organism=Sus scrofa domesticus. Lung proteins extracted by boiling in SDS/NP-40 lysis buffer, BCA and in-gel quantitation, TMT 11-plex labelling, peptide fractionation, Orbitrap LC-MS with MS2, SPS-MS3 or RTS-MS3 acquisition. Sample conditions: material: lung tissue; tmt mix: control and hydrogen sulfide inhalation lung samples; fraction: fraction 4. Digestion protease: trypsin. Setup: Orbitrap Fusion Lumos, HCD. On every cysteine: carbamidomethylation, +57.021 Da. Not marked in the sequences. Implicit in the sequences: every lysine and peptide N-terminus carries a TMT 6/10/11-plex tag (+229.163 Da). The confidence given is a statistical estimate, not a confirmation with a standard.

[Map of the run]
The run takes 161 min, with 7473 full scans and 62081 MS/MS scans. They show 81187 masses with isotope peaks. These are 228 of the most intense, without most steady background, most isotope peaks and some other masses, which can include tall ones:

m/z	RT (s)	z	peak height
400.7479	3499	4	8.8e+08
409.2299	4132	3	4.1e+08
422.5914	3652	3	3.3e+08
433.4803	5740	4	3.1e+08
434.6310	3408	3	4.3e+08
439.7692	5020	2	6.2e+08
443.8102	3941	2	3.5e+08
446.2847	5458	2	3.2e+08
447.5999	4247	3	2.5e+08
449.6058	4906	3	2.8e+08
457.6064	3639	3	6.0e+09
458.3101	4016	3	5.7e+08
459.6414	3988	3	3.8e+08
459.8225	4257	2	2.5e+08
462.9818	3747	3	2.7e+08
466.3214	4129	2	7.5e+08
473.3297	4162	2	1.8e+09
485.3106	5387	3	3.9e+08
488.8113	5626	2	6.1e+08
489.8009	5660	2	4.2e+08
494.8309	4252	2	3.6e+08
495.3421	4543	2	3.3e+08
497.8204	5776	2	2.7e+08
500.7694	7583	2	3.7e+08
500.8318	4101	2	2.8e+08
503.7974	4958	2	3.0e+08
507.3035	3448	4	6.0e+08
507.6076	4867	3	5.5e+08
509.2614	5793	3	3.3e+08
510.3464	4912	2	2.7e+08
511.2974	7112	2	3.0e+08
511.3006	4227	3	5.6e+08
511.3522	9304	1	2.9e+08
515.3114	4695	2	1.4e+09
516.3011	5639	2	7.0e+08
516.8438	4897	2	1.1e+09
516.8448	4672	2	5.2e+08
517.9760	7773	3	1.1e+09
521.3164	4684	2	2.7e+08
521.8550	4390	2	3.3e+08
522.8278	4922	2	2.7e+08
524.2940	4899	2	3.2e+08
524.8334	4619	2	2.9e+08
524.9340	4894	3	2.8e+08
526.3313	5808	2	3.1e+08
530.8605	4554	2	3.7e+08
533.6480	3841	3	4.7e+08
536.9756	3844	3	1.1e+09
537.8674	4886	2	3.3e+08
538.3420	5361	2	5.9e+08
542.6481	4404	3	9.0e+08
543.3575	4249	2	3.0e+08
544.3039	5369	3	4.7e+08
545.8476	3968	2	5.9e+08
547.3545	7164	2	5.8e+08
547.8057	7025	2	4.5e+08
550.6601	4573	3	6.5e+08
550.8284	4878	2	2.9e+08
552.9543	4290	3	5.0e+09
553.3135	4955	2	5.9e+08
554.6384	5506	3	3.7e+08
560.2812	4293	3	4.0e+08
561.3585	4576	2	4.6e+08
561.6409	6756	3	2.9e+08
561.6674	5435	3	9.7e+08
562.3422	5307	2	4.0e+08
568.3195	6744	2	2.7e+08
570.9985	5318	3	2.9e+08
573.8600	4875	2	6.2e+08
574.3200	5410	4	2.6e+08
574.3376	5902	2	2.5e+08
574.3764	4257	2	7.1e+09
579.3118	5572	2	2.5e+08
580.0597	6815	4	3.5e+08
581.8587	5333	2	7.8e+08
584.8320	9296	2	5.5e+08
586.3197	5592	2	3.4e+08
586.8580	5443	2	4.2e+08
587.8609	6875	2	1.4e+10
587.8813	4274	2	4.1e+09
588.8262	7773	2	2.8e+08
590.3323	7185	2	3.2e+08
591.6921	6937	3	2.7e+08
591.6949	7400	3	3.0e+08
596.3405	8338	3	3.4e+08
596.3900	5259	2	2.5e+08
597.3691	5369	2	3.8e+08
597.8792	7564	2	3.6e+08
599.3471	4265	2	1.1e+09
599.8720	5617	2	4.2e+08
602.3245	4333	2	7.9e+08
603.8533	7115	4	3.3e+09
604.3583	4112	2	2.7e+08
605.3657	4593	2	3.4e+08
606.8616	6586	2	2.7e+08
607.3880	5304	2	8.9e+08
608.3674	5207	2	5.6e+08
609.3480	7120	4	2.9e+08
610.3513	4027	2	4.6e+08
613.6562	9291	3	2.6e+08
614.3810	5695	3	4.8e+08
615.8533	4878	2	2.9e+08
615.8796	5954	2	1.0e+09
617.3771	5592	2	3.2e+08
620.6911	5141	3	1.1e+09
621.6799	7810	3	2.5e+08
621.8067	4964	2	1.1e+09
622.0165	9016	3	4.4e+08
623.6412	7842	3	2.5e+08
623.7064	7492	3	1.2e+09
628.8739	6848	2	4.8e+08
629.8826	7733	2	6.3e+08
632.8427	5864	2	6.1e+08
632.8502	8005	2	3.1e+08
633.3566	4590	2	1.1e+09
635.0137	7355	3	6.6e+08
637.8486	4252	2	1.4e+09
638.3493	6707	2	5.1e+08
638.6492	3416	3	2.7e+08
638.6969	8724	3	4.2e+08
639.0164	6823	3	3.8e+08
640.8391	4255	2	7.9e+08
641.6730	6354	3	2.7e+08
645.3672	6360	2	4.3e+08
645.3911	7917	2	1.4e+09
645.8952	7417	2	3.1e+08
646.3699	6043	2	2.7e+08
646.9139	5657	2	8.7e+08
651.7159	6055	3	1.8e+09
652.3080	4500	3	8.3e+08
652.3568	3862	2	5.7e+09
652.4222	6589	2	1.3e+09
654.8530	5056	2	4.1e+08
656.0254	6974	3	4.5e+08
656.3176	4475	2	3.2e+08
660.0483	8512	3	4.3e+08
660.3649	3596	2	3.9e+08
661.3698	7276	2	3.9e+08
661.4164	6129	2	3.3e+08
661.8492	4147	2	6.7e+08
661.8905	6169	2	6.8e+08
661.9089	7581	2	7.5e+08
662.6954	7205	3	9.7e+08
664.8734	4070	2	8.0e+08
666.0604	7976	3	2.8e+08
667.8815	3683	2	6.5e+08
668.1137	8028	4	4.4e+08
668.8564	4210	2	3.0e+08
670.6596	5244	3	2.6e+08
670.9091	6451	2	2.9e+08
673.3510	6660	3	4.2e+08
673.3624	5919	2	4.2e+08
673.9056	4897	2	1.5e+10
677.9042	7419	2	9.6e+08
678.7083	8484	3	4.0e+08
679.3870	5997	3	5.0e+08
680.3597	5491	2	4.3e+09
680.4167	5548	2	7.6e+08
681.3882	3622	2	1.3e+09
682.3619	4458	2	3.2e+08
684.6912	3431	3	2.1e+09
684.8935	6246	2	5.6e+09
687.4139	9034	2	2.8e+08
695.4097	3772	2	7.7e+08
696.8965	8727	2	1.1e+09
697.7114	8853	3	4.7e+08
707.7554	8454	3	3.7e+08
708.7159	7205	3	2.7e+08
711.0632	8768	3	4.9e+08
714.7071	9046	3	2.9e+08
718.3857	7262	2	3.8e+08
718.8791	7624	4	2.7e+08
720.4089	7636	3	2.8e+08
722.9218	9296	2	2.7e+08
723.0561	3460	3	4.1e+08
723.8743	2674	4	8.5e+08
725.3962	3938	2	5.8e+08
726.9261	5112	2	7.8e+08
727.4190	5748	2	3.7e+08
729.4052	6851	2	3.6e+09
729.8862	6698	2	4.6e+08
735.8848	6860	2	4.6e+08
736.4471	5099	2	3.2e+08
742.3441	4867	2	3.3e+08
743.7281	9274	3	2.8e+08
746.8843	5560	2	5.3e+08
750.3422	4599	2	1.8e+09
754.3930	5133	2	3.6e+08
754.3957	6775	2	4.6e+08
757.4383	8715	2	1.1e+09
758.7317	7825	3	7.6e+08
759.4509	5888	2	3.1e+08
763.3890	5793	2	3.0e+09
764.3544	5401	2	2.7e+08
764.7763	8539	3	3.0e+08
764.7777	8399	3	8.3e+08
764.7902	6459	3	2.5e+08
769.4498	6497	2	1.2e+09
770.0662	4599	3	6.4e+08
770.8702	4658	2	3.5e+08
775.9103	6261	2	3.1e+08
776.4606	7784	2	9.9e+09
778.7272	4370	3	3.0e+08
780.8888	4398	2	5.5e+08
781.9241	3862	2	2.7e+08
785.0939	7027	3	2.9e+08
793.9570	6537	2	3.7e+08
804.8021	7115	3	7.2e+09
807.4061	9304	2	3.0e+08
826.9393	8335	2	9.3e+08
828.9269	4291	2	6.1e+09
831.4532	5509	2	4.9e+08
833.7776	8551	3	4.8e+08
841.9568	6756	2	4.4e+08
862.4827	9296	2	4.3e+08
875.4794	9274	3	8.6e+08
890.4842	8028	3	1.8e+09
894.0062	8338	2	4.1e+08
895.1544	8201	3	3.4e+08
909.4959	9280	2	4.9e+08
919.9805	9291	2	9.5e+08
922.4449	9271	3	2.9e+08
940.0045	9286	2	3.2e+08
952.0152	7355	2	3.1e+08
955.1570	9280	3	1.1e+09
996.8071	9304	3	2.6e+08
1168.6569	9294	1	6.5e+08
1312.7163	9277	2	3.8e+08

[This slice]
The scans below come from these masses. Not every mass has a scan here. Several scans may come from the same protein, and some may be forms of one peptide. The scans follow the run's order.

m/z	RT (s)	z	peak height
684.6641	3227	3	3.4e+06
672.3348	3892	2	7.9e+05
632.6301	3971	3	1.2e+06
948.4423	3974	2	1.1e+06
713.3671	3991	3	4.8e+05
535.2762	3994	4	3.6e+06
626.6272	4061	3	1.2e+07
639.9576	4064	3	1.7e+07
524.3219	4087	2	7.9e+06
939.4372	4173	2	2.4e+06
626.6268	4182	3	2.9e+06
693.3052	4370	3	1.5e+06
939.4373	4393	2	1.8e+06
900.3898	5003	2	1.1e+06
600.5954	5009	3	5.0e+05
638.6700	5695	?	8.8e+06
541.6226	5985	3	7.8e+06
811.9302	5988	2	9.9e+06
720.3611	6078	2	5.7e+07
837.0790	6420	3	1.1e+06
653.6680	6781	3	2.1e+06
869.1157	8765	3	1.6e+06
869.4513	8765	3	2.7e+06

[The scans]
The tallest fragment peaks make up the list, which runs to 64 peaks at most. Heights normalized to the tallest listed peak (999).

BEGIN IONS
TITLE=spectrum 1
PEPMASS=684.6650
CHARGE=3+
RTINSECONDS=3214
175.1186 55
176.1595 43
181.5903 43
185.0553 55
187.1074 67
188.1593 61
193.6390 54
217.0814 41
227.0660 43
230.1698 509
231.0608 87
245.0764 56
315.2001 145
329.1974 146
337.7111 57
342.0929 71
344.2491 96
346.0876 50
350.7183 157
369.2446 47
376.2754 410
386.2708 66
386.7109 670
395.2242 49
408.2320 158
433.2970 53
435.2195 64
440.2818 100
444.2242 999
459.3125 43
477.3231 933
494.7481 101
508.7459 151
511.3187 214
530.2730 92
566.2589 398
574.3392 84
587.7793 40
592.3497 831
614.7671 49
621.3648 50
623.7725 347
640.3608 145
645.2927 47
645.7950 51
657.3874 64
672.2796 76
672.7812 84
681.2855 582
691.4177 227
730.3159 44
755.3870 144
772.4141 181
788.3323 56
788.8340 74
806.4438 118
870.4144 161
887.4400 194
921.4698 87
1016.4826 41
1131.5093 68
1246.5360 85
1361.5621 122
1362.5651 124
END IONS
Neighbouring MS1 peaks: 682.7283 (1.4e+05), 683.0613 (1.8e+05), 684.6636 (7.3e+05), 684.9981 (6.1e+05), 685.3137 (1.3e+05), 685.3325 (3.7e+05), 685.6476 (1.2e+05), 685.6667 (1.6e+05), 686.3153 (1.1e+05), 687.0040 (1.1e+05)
Potential peptides:
#1 RAAEDDEDDDVDTK (very strong)
Fragment assignments:
376.2754  y1
477.3231  y2
592.3497  y3
691.4177  y4
806.4438  y5
921.4698  y6
386.2708  b1
193.6390  b1^2+
657.3874  b4
329.1974  b4^2+
772.4141  b5
386.7109  b5^2+
887.4400  b6
444.2242  b6^2+
1016.4826  b7
508.7459  b7^2+
1131.5093  b8
566.2589  b8^2+
1246.5360  b9
623.7725  b9^2+
1361.5621  b10
681.2855  b10^2+
788.3323  b12^2+
459.3125  y2-H2O
574.3392  y3-H2O
440.2818  b2-NH3
511.3187  b3-NH3
640.3608  b4-NH3
755.3870  b5-NH3
870.4144  b6-NH3
435.2195  b6-H2O^2+
614.7671  b9-H2O^2+
672.2796  b10-H2O^2+
217.0814  DT internal
227.0660  ED-H2O internal
231.0608  DD internal
245.0764  ED internal
346.0876  DDD internal
230.1698  intact tag
672.7812  b10-H2O^2+ M+1
788.8340  b12^2+ M+1
1362.5651  b10 M+1

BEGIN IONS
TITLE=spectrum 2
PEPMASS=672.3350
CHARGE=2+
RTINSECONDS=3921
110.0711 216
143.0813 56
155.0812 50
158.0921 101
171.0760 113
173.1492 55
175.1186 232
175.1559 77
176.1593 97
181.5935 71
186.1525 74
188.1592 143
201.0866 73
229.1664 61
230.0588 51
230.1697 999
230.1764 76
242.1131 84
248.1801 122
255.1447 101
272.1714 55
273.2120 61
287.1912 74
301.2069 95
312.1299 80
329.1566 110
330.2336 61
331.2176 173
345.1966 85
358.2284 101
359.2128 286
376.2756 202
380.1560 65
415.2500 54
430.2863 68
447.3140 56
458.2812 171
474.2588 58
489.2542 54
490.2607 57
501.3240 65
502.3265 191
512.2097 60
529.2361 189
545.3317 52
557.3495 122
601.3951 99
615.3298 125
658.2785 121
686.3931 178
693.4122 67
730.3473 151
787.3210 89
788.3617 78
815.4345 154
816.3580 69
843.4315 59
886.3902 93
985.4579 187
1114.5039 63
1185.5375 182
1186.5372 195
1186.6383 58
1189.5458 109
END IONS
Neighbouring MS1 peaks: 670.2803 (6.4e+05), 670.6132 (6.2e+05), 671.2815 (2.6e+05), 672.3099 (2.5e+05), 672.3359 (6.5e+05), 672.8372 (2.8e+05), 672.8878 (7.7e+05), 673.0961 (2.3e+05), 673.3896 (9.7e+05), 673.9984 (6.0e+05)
Potential peptides:
#1 EVVEEAEN(-nh3)GR (moderate)
Fragment assignments:
175.1186  y1
329.1566  y3
529.2361  y5
658.2785  y6
787.3210  y7
886.3902  y8
985.4579  y9
359.2128  b1
458.2812  b2
557.3495  b3
686.3931  b4
815.4345  b5
158.0921  y1-NH3
312.1299  y3-NH3
512.2097  y5-NH3
331.2176  a1
430.2863  a2
230.1697  intact tag

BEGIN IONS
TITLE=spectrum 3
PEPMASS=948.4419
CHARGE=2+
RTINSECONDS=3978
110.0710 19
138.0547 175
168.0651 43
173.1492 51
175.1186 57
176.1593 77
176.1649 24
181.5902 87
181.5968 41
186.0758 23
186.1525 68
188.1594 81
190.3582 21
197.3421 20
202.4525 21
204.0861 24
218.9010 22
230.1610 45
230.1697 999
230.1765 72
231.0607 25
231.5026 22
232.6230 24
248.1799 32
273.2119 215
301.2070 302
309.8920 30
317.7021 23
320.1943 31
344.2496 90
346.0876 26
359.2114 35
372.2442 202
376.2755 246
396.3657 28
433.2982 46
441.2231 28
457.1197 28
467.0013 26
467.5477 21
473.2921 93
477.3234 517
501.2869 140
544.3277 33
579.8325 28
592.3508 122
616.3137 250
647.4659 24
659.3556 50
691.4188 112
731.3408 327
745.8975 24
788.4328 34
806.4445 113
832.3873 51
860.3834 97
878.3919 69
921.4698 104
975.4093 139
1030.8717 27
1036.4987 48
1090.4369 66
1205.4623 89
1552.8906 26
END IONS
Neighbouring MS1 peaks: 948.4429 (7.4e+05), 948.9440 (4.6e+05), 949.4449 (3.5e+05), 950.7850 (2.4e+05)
Relative to scan 1, this peptide measures about 156.10 Da lighter. The peaks in common include that scan's y1, y2, y3, y4, y5 and y6. Shifted by that mass: that scan's b4 to 501.2869 (b3 here), b5 to 616.3137 (b4 here), b6 to 731.3408 (b5 here), b7 to 860.3834 (b6 here), b8 to 975.4093 (b7 here).
Potential peptides:
#1 AAEDDEDDDVDTK (very strong)
Fragment assignments:
376.2755  y1
477.3234  y2
592.3508  y3
691.4188  y4
806.4445  y5
921.4698  y6
1036.4987  y7
301.2070  b1
372.2442  b2
501.2869  b3
616.3137  b4
731.3408  b5
860.3834  b6
975.4093  b7
1090.4369  b8
1205.4623  b9
788.4328  y5-H2O
273.2119  a1
344.2496  a2
473.2921  a3
832.3873  a6
231.0607  DD internal
346.0876  DDD internal
230.1697  intact tag

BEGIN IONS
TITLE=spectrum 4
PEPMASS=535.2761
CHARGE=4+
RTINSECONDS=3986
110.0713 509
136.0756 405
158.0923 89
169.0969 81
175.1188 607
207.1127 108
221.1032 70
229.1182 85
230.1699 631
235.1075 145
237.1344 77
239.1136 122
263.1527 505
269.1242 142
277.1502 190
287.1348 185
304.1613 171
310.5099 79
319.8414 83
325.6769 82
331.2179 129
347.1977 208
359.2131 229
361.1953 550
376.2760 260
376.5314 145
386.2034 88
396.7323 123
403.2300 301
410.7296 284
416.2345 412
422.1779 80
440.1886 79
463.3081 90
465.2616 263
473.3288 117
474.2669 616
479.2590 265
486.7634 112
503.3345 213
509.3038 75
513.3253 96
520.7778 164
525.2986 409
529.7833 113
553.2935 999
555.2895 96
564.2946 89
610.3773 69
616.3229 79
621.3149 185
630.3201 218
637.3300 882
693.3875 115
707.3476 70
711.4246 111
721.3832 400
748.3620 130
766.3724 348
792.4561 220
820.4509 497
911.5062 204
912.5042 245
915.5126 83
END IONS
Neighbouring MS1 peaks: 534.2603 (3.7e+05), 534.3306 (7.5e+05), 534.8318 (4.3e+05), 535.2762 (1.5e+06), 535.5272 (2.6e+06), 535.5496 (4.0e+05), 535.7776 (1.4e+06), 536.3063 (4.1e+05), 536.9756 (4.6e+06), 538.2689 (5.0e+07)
Potential peptides:
#1 EGHPAVHTSNLEYAVER (very strong)
Fragment assignments:
175.1188  y1
304.1613  y2
403.2300  y3
474.2669  y4
637.3300  y5
766.3724  y6
359.2131  b1
416.2345  b2
553.2935  b3
277.1502  b3^2+
325.6769  b4^2+
721.3832  b5
361.1953  b5^2+
820.4509  b6
410.7296  b6^2+
479.2590  b7^2+
319.8414  b7^3+
529.7833  b8^2+
630.3201  b10^2+
158.0923  y1-NH3
287.1348  y2-NH3
386.2034  y3-NH3
748.3620  y6-H2O
520.7778  b8-H2O^2+
564.2946  b9-H2O^2+
621.3149  b10-H2O^2+
331.2179  a1
525.2986  a3
693.3875  a5
792.4561  a6
169.0969  PA internal
207.1127  YA-CO internal
221.1032  HT-H2O internal
229.1182  VE internal
235.1075  YA internal
237.1344  VH internal
239.1136  HT internal
440.1886  HTSN internal
110.0713  immonium H
136.0756  immonium Y
230.1699  intact tag

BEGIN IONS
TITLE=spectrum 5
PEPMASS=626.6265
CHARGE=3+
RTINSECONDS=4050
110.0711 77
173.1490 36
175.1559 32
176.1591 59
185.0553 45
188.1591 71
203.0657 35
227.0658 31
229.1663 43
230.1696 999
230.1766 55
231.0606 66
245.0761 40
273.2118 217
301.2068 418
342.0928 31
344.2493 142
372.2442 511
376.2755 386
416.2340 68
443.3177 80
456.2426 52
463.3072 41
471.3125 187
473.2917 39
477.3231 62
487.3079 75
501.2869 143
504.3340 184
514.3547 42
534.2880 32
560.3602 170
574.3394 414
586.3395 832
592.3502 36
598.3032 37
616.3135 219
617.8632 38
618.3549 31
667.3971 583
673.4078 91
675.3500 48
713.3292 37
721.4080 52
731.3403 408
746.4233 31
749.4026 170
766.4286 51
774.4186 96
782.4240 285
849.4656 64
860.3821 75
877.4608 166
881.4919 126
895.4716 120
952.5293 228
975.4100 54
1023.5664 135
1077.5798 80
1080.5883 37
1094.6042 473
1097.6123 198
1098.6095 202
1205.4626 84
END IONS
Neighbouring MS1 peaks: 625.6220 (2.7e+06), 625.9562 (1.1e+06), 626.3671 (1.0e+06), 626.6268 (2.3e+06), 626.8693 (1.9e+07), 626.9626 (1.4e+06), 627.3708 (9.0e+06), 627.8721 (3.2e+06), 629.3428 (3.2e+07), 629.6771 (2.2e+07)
Relative to scan 3, this peptide measures about 18.01 Da lighter. The peaks in common include scan 3's b3, b4, b5, b6, b7, b9, y1 and y2. Moved by the same mass: scan 3's y3 to 574.3394, y4 to 673.4078.
Potential peptides:
#1 AAEDDEDDDVD(-h2o)TK (strong)
Fragment assignments:
376.2755  y1
477.3231  y2
574.3394  y3
673.4078  y4
301.2068  b1
372.2442  b2
501.2869  b3
616.3135  b4
731.3403  b5
860.3821  b6
975.4100  b7
1205.4626  b9
598.3032  b4-H2O
713.3292  b5-H2O
273.2118  a1
344.2493  a2
473.2917  a3
230.1696  intact tag

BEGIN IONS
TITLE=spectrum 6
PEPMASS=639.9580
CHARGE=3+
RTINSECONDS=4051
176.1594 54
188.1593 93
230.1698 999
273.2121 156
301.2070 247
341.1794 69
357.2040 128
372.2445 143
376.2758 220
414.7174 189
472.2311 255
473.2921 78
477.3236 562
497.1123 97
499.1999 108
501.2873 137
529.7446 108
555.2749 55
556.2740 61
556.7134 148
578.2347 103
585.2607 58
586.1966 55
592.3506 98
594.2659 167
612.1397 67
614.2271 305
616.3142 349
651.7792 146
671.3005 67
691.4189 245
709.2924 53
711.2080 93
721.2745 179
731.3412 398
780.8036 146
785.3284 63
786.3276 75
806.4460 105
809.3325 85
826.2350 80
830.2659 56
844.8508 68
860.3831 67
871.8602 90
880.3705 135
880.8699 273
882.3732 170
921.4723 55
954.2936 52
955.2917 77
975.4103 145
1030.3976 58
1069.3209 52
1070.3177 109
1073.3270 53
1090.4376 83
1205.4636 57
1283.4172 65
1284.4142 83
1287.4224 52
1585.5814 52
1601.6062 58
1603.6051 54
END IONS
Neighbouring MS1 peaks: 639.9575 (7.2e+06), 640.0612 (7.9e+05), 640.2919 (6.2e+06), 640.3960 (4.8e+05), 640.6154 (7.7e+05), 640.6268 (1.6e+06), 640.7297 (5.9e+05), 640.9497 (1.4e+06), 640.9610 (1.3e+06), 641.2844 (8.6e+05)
Compared with scan 3, the neutral mass is about 21.98 Da heavier. Recurring here: that scan's b5, b6, b7, b8, y1, y2, y3 and y4.
Potential peptides:
#1 AAEDDEDDDVDTK and a sodium ion in place of a proton (+21.982 Da), position not fixed by the fragments (strong)
Fragment assignments:
376.2758  y1
477.3236  y2
592.3506  y3
691.4189  y4
414.7174  y5^2+
472.2311  y6^2+
529.7446  y7^2+
594.2659  y8^2+
651.7792  y9^2+
709.2924  y10^2+
809.3325  y12^2+
301.2070  b1
372.2445  b2
501.2873  b3
616.3142  b4
731.3412  b5
860.3831  b6
975.4103  b7
1090.4376  b8
585.2607  y8-H2O^2+
273.2121  a1
473.2921  a3
497.1123  EDDD(na) internal
230.1698  intact tag

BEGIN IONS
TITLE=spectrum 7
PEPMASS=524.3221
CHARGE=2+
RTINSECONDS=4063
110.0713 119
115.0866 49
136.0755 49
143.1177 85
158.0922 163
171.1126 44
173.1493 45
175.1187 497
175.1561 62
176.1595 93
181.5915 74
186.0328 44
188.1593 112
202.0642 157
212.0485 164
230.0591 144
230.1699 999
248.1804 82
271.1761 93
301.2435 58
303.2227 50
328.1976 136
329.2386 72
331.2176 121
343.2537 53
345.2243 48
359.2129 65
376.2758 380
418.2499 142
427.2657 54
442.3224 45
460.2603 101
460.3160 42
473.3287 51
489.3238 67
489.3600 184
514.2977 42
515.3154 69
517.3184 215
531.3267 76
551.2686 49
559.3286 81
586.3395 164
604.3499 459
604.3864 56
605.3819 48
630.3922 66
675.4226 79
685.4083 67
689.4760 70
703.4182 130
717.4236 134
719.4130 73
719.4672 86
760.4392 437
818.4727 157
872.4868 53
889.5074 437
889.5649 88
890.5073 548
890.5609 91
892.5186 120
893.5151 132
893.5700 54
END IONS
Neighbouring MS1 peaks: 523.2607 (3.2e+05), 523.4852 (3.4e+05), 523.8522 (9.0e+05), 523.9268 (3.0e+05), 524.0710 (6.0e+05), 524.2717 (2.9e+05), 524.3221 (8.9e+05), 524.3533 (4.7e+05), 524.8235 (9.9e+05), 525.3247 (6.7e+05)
Potential peptides:
#1 TSVSVGLR (very strong)
Fragment assignments:
175.1187  y1
345.2243  y3
531.3267  y5
630.3922  y6
717.4236  y7
359.2129  y7^2+
331.2176  b1
418.2499  b2
517.3184  b3
604.3499  b4
703.4182  b5
760.4392  b6
158.0922  y1-NH3
271.1761  y2-NH3
328.1976  y3-NH3
427.2657  y4-NH3
514.2977  y5-NH3
586.3395  b4-H2O
685.4083  b5-H2O
303.2227  a1
489.3238  a3
675.4226  a5
515.3154  p-H2O^2+
230.1699  intact tag

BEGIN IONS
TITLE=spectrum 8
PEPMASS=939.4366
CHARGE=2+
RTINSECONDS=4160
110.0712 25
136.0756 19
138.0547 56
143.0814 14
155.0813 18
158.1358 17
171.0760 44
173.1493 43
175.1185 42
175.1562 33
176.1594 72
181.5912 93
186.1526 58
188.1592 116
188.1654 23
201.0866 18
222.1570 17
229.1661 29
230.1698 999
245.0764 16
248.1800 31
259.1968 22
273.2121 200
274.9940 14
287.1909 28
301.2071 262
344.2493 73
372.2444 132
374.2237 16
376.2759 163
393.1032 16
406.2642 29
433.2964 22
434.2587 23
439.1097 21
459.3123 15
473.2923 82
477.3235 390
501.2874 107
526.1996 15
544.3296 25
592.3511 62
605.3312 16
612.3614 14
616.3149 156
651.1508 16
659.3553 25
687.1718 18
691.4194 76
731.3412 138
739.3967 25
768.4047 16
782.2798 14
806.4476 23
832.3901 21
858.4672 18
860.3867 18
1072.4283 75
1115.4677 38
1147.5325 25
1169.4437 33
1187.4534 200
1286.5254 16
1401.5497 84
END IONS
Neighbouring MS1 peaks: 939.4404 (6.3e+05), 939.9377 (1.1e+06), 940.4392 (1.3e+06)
Potential peptides:
#1 AAEDDED(-h2o)DDVDTK (weak)
#2 AAEDDEDD(-h2o)DVDTK (weak)
Fragment assignments for the leading candidate:
376.2759  y1
477.3235  y2
592.3511  y3
691.4194  y4
806.4476  y5
1147.5325  y8
301.2071  b1
372.2444  b2
501.2874  b3
616.3149  b4
731.3412  b5
860.3867  b6
1072.4283  b8
1187.4534  b9
1286.5254  b10
1401.5497  b11
459.3123  y2-H2O
1169.4437  b9-H2O
273.2121  a1
344.2493  a2
473.2923  a3
832.3901  a6
201.0866  AE internal
245.0764  ED internal
230.1698  intact tag

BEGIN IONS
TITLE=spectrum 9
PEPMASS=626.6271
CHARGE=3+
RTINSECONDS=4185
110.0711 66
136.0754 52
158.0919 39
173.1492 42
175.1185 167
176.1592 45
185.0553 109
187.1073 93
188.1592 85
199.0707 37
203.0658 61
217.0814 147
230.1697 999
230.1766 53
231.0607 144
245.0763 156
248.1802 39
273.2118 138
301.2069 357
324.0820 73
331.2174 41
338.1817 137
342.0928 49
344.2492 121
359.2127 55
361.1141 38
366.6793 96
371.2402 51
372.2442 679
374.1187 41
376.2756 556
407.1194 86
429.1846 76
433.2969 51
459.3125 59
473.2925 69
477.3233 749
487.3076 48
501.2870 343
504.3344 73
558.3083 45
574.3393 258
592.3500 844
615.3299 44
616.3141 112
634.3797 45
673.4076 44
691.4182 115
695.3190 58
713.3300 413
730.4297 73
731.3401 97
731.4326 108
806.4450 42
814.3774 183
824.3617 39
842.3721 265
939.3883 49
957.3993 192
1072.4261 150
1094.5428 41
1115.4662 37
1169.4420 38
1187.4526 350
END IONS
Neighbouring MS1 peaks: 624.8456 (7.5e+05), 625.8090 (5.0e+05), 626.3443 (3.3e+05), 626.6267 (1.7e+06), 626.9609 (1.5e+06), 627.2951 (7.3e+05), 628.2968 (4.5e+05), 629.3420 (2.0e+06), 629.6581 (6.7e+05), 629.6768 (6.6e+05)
The same precursor as scan 5, but 2 min later. A modification may sit on another residue here, which would move the fragments between the two sites. Recurring here: scan 5's b1, b2, b3, b4, y1 and y2.
Potential peptides:
#1 AAEDD(-h2o)EDDDVDTK (strong)
Fragment assignments:
376.2756  y1
477.3233  y2
592.3500  y3
691.4182  y4
806.4450  y5
301.2069  b1
372.2442  b2
501.2870  b3
616.3141  b4
713.3300  b5
842.3721  b6
957.3993  b7
1072.4261  b8
1187.4526  b9
459.3125  y2-H2O
574.3393  y3-H2O
673.4076  y4-H2O
695.3190  b5-H2O
824.3617  b6-H2O
939.3883  b7-H2O
1169.4420  b9-H2O
273.2118  a1
344.2492  a2
473.2925  a3
814.3774  a6
199.0707  DT-H2O internal
203.0658  DD-CO internal
217.0814  DT internal
231.0607  DD internal
245.0763  ED internal
324.0820  EDD(-h2o)-H2O internal
342.0928  EDD(-h2o) internal
230.1697  intact tag

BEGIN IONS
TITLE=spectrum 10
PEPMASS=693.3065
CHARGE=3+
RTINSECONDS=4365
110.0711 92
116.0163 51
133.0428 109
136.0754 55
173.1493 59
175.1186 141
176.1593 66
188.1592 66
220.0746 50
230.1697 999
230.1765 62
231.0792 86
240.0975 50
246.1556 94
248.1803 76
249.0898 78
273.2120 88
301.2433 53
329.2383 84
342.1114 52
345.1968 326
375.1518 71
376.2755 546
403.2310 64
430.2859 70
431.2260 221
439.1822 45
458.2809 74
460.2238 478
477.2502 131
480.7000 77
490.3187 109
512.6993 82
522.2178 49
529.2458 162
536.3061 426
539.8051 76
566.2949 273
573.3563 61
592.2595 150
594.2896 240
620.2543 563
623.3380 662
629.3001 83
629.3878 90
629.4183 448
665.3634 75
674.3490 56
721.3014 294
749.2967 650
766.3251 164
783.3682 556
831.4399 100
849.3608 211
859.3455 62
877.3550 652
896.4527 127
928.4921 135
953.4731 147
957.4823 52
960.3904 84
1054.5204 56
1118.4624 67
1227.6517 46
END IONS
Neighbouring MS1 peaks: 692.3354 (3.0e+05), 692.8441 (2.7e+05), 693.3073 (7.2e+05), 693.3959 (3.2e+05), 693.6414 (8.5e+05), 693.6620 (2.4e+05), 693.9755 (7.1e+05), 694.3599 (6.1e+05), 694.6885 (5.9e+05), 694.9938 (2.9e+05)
Potential peptides:
#1 DDCEQM(ox)TGLCSCK (very strong)
Fragment assignments:
376.2755  y1
536.3061  y2
623.3380  y3
783.3682  y4
896.4527  y5
953.4731  y6
1054.5204  y7
345.1968  b1
460.2238  b2
620.2543  b3
749.2967  b4
877.3550  b5
859.3455  b5-H2O
960.3904  b6-CH4SO
1118.4624  b8-CH4SO
592.2595  a3
721.3014  a4
849.3608  a5
231.0792  M(ox)T-H2O internal
249.0898  M(ox)T internal
133.0428  immonium C(cam)
230.1697  intact tag

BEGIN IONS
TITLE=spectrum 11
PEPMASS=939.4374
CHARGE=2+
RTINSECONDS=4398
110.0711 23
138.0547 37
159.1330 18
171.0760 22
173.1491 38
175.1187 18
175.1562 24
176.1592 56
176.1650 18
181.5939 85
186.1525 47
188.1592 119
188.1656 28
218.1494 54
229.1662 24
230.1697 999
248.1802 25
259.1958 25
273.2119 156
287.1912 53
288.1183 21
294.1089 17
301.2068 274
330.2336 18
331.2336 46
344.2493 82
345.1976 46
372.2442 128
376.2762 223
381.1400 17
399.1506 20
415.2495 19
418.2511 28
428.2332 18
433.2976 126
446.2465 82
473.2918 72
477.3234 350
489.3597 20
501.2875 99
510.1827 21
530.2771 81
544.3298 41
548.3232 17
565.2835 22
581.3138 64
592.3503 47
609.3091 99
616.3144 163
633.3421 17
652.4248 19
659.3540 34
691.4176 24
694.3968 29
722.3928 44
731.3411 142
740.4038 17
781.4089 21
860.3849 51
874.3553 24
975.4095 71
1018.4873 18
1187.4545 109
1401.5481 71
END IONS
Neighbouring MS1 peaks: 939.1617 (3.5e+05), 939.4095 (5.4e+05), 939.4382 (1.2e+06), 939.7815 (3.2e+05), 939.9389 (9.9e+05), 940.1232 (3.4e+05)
Potential peptides:
#1 AAEDDEDD(-h2o)DVDTK (weak)
#2 AAEDDEDDD(-h2o)VDTK (weak)
Fragment assignments for the leading candidate:
376.2762  y1
477.3234  y2
592.3503  y3
691.4176  y4
1018.4873  y7
301.2068  b1
372.2442  b2
501.2875  b3
616.3144  b4
731.3411  b5
860.3849  b6
975.4095  b7
1187.4545  b9
1401.5481  b11
273.2119  a1
344.2493  a2
473.2918  a3
230.1697  intact tag

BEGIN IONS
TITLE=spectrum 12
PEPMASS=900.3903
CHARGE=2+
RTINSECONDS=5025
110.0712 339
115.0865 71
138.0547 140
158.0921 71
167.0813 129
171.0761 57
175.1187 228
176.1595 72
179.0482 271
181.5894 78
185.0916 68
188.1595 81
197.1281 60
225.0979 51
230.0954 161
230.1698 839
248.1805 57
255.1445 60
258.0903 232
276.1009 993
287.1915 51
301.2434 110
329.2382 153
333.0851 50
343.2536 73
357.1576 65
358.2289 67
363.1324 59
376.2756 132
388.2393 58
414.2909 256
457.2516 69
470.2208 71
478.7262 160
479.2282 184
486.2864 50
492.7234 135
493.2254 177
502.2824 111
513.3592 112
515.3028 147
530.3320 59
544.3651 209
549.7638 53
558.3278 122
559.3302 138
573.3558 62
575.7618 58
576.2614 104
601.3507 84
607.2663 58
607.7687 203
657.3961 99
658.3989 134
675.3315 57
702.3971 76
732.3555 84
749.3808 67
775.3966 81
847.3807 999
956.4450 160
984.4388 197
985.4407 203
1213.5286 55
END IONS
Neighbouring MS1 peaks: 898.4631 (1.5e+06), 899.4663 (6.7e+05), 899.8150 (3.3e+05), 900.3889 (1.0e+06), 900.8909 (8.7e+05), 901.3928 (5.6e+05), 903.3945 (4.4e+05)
Potential peptides:
#1 VGECGDHPCVPSPC (very strong)
Fragment assignments:
179.0482  y1
276.1009  y2
363.1324  y3
329.2382  b1
515.3028  b3
675.3315  b4
732.3555  b5
847.3807  b6
984.4388  b7
492.7234  b7^2+
258.0903  y2-H2O
301.2434  a1
956.4450  a7
333.0851  CGD internal
357.1576  PCV internal
110.0712  immonium H
230.1698  intact tag
985.4407  b7 M+1

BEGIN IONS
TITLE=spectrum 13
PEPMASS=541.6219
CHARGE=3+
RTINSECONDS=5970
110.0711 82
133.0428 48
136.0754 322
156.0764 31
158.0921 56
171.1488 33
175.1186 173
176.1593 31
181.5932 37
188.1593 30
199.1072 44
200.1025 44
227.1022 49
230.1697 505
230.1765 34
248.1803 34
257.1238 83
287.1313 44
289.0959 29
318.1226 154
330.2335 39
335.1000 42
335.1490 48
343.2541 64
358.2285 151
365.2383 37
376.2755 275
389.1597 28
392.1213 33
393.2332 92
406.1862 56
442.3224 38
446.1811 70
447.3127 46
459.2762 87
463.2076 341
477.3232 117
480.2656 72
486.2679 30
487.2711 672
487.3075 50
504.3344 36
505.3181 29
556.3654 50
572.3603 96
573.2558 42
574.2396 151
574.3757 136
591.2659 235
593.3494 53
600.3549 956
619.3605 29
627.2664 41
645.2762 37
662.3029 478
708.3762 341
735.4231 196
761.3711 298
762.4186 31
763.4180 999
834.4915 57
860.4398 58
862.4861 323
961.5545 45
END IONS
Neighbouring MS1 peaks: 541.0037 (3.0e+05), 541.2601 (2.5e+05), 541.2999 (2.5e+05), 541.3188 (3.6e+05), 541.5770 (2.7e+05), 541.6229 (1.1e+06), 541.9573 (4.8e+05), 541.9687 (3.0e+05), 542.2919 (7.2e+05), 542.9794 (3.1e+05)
Potential peptides:
#1 QELYVVAQGACR (very strong)
Fragment assignments:
175.1186  y1
335.1490  y2
406.1862  y3
463.2076  y4
591.2659  y5
662.3029  y6
761.3711  y7
860.4398  y8
358.2285  b1
487.2711  b2
600.3549  b3
763.4180  b4
862.4861  b5
961.5545  b6
158.0921  y1-NH3
318.1226  y2-NH3
389.1597  y3-NH3
446.1811  y4-NH3
574.2396  y5-NH3
645.2762  y6-NH3
330.2335  a1
459.2762  a2
572.3603  a3
735.4231  a4
834.4915  a5
200.1025  AQ internal
257.1238  AQG internal
289.0959  GAC internal
133.0428  immonium C(cam)
136.0754  immonium Y
230.1697  intact tag

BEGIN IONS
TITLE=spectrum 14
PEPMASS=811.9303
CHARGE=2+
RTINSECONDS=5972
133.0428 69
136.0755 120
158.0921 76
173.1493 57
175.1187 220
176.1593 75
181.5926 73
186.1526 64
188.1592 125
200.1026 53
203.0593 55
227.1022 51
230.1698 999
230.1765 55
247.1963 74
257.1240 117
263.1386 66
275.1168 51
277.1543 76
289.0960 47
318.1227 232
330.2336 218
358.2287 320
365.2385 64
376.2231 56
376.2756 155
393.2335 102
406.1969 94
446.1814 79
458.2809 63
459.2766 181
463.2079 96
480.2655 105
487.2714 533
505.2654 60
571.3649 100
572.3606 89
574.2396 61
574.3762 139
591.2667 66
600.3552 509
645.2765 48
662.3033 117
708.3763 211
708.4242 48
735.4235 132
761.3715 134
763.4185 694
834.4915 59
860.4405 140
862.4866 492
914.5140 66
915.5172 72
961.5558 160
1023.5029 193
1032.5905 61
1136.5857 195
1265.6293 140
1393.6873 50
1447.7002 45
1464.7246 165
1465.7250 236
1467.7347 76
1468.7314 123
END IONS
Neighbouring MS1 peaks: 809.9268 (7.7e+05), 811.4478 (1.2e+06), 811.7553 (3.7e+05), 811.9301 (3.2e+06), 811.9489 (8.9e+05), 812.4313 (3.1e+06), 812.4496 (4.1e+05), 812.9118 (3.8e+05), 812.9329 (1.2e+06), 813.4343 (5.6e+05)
The same neutral mass as scan 13, in a different charge state and at about the same time. The peaks in common include scan 13's b5, b6, y1, y4, y5, y6, y7 and y8.
Potential peptides:
#1 QELYVVAQGACR (very strong)
Fragment assignments:
175.1187  y1
463.2079  y4
591.2667  y5
662.3033  y6
761.3715  y7
860.4405  y8
1023.5029  y9
1136.5857  y10
1265.6293  y11
358.2287  b1
487.2714  b2
600.3552  b3
763.4185  b4
862.4866  b5
961.5558  b6
1032.5905  b7
158.0921  y1-NH3
318.1227  y2-NH3
446.1814  y4-NH3
574.2396  y5-NH3
645.2765  y6-NH3
330.2336  a1
459.2766  a2
572.3606  a3
735.4235  a4
834.4915  a5
200.1026  AQ internal
257.1240  AQG internal
263.1386  YV internal
277.1543  LY internal
289.0960  GAC internal
376.2231  LYV internal
406.1969  ELY internal
505.2654  ELYV internal
133.0428  immonium C(cam)
136.0755  immonium Y
230.1698  intact tag

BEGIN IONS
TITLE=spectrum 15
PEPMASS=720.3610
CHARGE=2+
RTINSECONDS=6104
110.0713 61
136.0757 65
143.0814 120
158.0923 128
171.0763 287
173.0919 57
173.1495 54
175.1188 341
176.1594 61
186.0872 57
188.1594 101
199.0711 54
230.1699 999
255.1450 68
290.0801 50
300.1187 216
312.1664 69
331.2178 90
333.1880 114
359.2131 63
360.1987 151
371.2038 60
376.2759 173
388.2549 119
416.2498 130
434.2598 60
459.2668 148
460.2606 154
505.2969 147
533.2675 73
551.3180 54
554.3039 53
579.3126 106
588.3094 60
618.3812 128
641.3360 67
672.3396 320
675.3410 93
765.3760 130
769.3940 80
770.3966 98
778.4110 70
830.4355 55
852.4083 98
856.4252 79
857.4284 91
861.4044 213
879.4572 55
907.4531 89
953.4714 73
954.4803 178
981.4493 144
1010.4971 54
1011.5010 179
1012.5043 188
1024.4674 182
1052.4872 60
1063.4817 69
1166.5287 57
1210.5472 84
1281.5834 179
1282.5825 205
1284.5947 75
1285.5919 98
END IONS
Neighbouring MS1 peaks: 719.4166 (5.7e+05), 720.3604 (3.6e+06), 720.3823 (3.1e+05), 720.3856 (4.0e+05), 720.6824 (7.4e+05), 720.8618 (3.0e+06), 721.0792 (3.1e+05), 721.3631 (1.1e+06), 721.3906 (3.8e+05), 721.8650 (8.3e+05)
Potential peptides:
#1 FGALCEAETGR (very strong)
Fragment assignments:
175.1188  y1
333.1880  y3
533.2675  y5
1063.4817  y10
434.2598  b2
505.2969  b3
618.3812  b4
778.4110  b5
907.4531  b6
158.0923  y1-NH3
416.2498  b2-H2O
879.4572  a6
230.1699  intact tag

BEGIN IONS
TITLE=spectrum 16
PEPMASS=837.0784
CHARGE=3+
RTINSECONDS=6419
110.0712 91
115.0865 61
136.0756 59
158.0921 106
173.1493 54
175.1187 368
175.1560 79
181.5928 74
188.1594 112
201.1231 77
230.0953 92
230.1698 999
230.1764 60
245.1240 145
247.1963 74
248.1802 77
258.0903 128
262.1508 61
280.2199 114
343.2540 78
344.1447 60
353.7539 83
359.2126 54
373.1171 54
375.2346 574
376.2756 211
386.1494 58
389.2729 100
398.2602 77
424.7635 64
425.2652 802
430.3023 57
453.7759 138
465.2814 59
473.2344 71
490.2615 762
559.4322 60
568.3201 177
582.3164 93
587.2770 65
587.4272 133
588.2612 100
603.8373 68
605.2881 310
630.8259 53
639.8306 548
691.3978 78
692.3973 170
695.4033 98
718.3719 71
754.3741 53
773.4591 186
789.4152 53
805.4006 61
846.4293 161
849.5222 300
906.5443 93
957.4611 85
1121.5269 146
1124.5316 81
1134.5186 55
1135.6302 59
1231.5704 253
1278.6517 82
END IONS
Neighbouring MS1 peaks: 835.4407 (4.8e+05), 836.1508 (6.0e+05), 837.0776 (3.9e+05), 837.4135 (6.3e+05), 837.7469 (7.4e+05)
Potential peptides:
#1 KFDGPCDPCQGALN(deam)DLSR (very strong)
Fragment assignments:
175.1187  y1
262.1508  y2
375.2346  y3
490.2615  y4
605.2881  y5
718.3719  y6
789.4152  y7
846.4293  y8
1134.5186  y10
1231.5704  y11
587.4272  b1
849.5222  b3
425.2652  b3^2+
906.5443  b4
453.7759  b4^2+
582.3164  b6^2+
1278.6517  b7
639.8306  b7^2+
1124.5316  b16^2+
158.0921  y1-NH3
245.1240  y2-NH3
473.2344  y4-NH3
587.2770  y5-H2O
588.2612  y5-NH3
957.4611  y9-NH3
630.8259  b7-H2O^2+
559.4322  a1
201.1231  LS internal
230.0953  PC-CO internal
258.0903  PC internal
344.1447  LN(deam)D internal
373.1171  PCD internal
386.1494  PCQ internal
230.1698  intact tag

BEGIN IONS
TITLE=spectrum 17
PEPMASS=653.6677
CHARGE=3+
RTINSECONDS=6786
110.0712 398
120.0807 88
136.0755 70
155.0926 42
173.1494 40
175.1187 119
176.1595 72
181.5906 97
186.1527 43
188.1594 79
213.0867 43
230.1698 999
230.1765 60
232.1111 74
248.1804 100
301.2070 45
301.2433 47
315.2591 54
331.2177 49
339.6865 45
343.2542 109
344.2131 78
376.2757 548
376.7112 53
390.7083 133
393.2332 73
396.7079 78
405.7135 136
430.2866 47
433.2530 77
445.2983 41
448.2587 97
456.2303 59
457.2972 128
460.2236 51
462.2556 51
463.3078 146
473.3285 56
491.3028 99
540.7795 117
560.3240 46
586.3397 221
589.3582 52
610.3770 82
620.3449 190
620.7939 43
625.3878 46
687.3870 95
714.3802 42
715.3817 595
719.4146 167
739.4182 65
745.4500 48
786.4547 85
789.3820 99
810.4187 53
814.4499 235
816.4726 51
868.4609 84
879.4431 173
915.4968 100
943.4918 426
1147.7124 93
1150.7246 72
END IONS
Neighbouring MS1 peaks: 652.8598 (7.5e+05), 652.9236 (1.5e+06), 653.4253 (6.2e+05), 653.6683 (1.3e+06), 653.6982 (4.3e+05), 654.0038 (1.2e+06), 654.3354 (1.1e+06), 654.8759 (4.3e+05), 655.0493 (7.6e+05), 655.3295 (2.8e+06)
Potential peptides:
#1 NLEEVEHCVEDK (very strong)
Fragment assignments:
376.2757  y1
491.3028  y2
620.3449  y3
719.4146  y4
879.4431  y5
344.2131  b1
457.2972  b2
586.3397  b3
715.3817  b4
814.4499  b5
943.4918  b6
540.7795  b7^2+
620.7939  b8^2+
687.3870  a4
786.4547  a5
915.4968  a6
110.0712  immonium H
230.1698  intact tag

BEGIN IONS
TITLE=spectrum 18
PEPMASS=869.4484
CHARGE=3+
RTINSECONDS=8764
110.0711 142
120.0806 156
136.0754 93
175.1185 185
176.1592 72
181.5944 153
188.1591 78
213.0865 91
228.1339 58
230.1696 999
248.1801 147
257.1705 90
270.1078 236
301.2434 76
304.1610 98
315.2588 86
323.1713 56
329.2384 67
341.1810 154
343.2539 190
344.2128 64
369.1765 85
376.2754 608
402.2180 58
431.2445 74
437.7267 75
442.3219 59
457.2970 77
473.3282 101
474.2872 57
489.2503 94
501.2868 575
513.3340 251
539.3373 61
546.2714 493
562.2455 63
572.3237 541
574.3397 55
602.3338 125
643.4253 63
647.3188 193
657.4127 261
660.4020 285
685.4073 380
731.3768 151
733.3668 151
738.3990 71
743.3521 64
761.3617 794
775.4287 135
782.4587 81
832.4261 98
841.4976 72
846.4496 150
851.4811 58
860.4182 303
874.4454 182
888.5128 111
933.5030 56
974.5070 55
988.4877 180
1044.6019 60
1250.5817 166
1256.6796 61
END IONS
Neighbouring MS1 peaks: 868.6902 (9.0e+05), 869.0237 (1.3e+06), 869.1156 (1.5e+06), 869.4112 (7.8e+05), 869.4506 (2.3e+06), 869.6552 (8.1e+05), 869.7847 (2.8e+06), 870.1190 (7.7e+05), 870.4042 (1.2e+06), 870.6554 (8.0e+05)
Potential peptides:
#1 GGSDTNLNFDVPDGVLDFHK with an M+1 precursor (very strong)
Fragment assignments:
376.2754  y1
513.3340  y2
257.1705  y2^2+
660.4020  y3
775.4287  y4
888.5128  y5
1044.6019  y7
1256.6796  y9
344.2128  b2
431.2445  b3
546.2714  b4
647.3188  b5
761.3617  b6
874.4454  b7
988.4877  b8
1250.5817  b10
743.3521  b6-H2O
733.3668  a6
846.4496  a7
270.1078  PDG internal
369.1765  VPDG internal
110.0711  immonium H
120.0806  immonium F
230.1696  intact tag

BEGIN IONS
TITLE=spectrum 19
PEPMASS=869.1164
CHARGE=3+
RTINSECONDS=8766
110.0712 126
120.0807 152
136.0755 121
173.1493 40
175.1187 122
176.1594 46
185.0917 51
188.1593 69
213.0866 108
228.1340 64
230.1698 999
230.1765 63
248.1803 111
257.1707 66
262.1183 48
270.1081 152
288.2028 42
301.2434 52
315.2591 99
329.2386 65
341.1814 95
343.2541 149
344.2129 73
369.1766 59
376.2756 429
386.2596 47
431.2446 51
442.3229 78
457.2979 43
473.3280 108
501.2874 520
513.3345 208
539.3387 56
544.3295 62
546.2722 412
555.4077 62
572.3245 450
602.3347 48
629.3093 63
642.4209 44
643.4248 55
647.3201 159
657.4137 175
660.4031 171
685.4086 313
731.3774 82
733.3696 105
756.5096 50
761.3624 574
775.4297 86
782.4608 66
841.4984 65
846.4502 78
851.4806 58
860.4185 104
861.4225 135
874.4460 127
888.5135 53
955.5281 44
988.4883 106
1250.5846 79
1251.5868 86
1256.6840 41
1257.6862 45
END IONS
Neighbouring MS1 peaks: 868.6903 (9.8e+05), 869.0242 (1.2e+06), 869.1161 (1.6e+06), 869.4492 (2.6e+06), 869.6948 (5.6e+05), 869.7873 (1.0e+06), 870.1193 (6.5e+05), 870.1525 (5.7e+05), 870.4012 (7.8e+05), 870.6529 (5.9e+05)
Potential peptides:
#1 GGSDTNLNFDVPDGVLDFHK (very strong)
Fragment assignments:
376.2756  y1
513.3345  y2
257.1707  y2^2+
660.4031  y3
775.4297  y4
888.5135  y5
1256.6840  y9
344.2129  b2
431.2446  b3
546.2722  b4
647.3201  b5
761.3624  b6
874.4460  b7
988.4883  b8
1250.5846  b10
629.3093  b5-H2O
733.3696  a6
846.4502  a7
270.1081  PDG internal
369.1766  VPDG internal
110.0712  immonium H
120.0807  immonium F
230.1698  intact tag
1251.5868  b10 M+1
1257.6862  y9 M+1

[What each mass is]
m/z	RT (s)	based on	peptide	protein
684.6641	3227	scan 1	RAAEDDEDDDVDTK	PTMA
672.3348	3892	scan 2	EVVEEAEN(-nh3)GR (uncertain)	PTMA, if the peptide is right
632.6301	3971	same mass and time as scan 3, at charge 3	AAEDDEDDDVDTK	PTMA
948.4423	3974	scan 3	AAEDDEDDDVDTK	PTMA
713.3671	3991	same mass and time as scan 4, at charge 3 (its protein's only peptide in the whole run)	EGHPAVHTSNLEYAVER	SPG7 (rests on one peptide)
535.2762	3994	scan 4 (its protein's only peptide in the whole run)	EGHPAVHTSNLEYAVER	SPG7 (rests on one peptide)
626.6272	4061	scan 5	AAEDDEDDDVD(-h2o)TK	PTMA
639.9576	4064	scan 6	AAEDDEDDDVDTK and a sodium ion in place of a proton (+21.982 Da), position not fixed by the fragments	PTMA
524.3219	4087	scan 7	TSVSVGLR	Agrin (A0A8D0T2Q1)
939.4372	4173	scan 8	AAEDDED(-h2o)DDVDTK (site uncertain)	PTMA
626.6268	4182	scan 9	AAEDD(-h2o)EDDDVDTK	PTMA
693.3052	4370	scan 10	DDCEQM(ox)TGLCSCK	Agrin (A0A8D0T2Q1)
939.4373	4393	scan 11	AAEDDEDD(-h2o)DVDTK (site uncertain)	PTMA
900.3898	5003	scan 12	VGECGDHPCVPSPC	Agrin (A0A8D0T2Q1)
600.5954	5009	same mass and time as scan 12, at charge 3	VGECGDHPCVPSPC	Agrin (A0A8D0T2Q1)
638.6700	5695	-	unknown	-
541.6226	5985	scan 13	QELYVVAQGACR	Agrin (A0A8D0T2Q1)
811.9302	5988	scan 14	QELYVVAQGACR	Agrin (A0A8D0T2Q1)
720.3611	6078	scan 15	FGALCEAETGR	Agrin (A0A8D0T2Q1)
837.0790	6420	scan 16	KFDGPCDPCQGALN(deam)DLSR	Agrin (A0A8D0T2Q1)
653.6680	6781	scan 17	NLEEVEHCVEDK	Agrin (A0A8D0T2Q1)
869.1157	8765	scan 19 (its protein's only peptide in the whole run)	GGSDTNLNFDVPDGVLDFHK	TMCC3 (rests on one peptide)
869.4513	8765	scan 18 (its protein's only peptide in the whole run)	GGSDTNLNFDVPDGVLDFHK with an M+1 precursor	TMCC3 (rests on one peptide)

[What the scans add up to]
- Scans 1, 3, 5, 6, 8, 9 and 11: 2 peptides of Prothymosin alpha (PTMA, A0A4X1TFG9). These scans cover residues 258-271 of its 279 residues. Scan 2 may belong here too.
- Scans 7, 10, 12, 13, 14, 15, 16 and 17: 7 peptides of Agrin (A0A8D0T2Q1). These scans cover residues 150-161, 317-334, 547-557, 745-756, 862-874, 1543-1550 and 1578-1591 of its 2109 residues.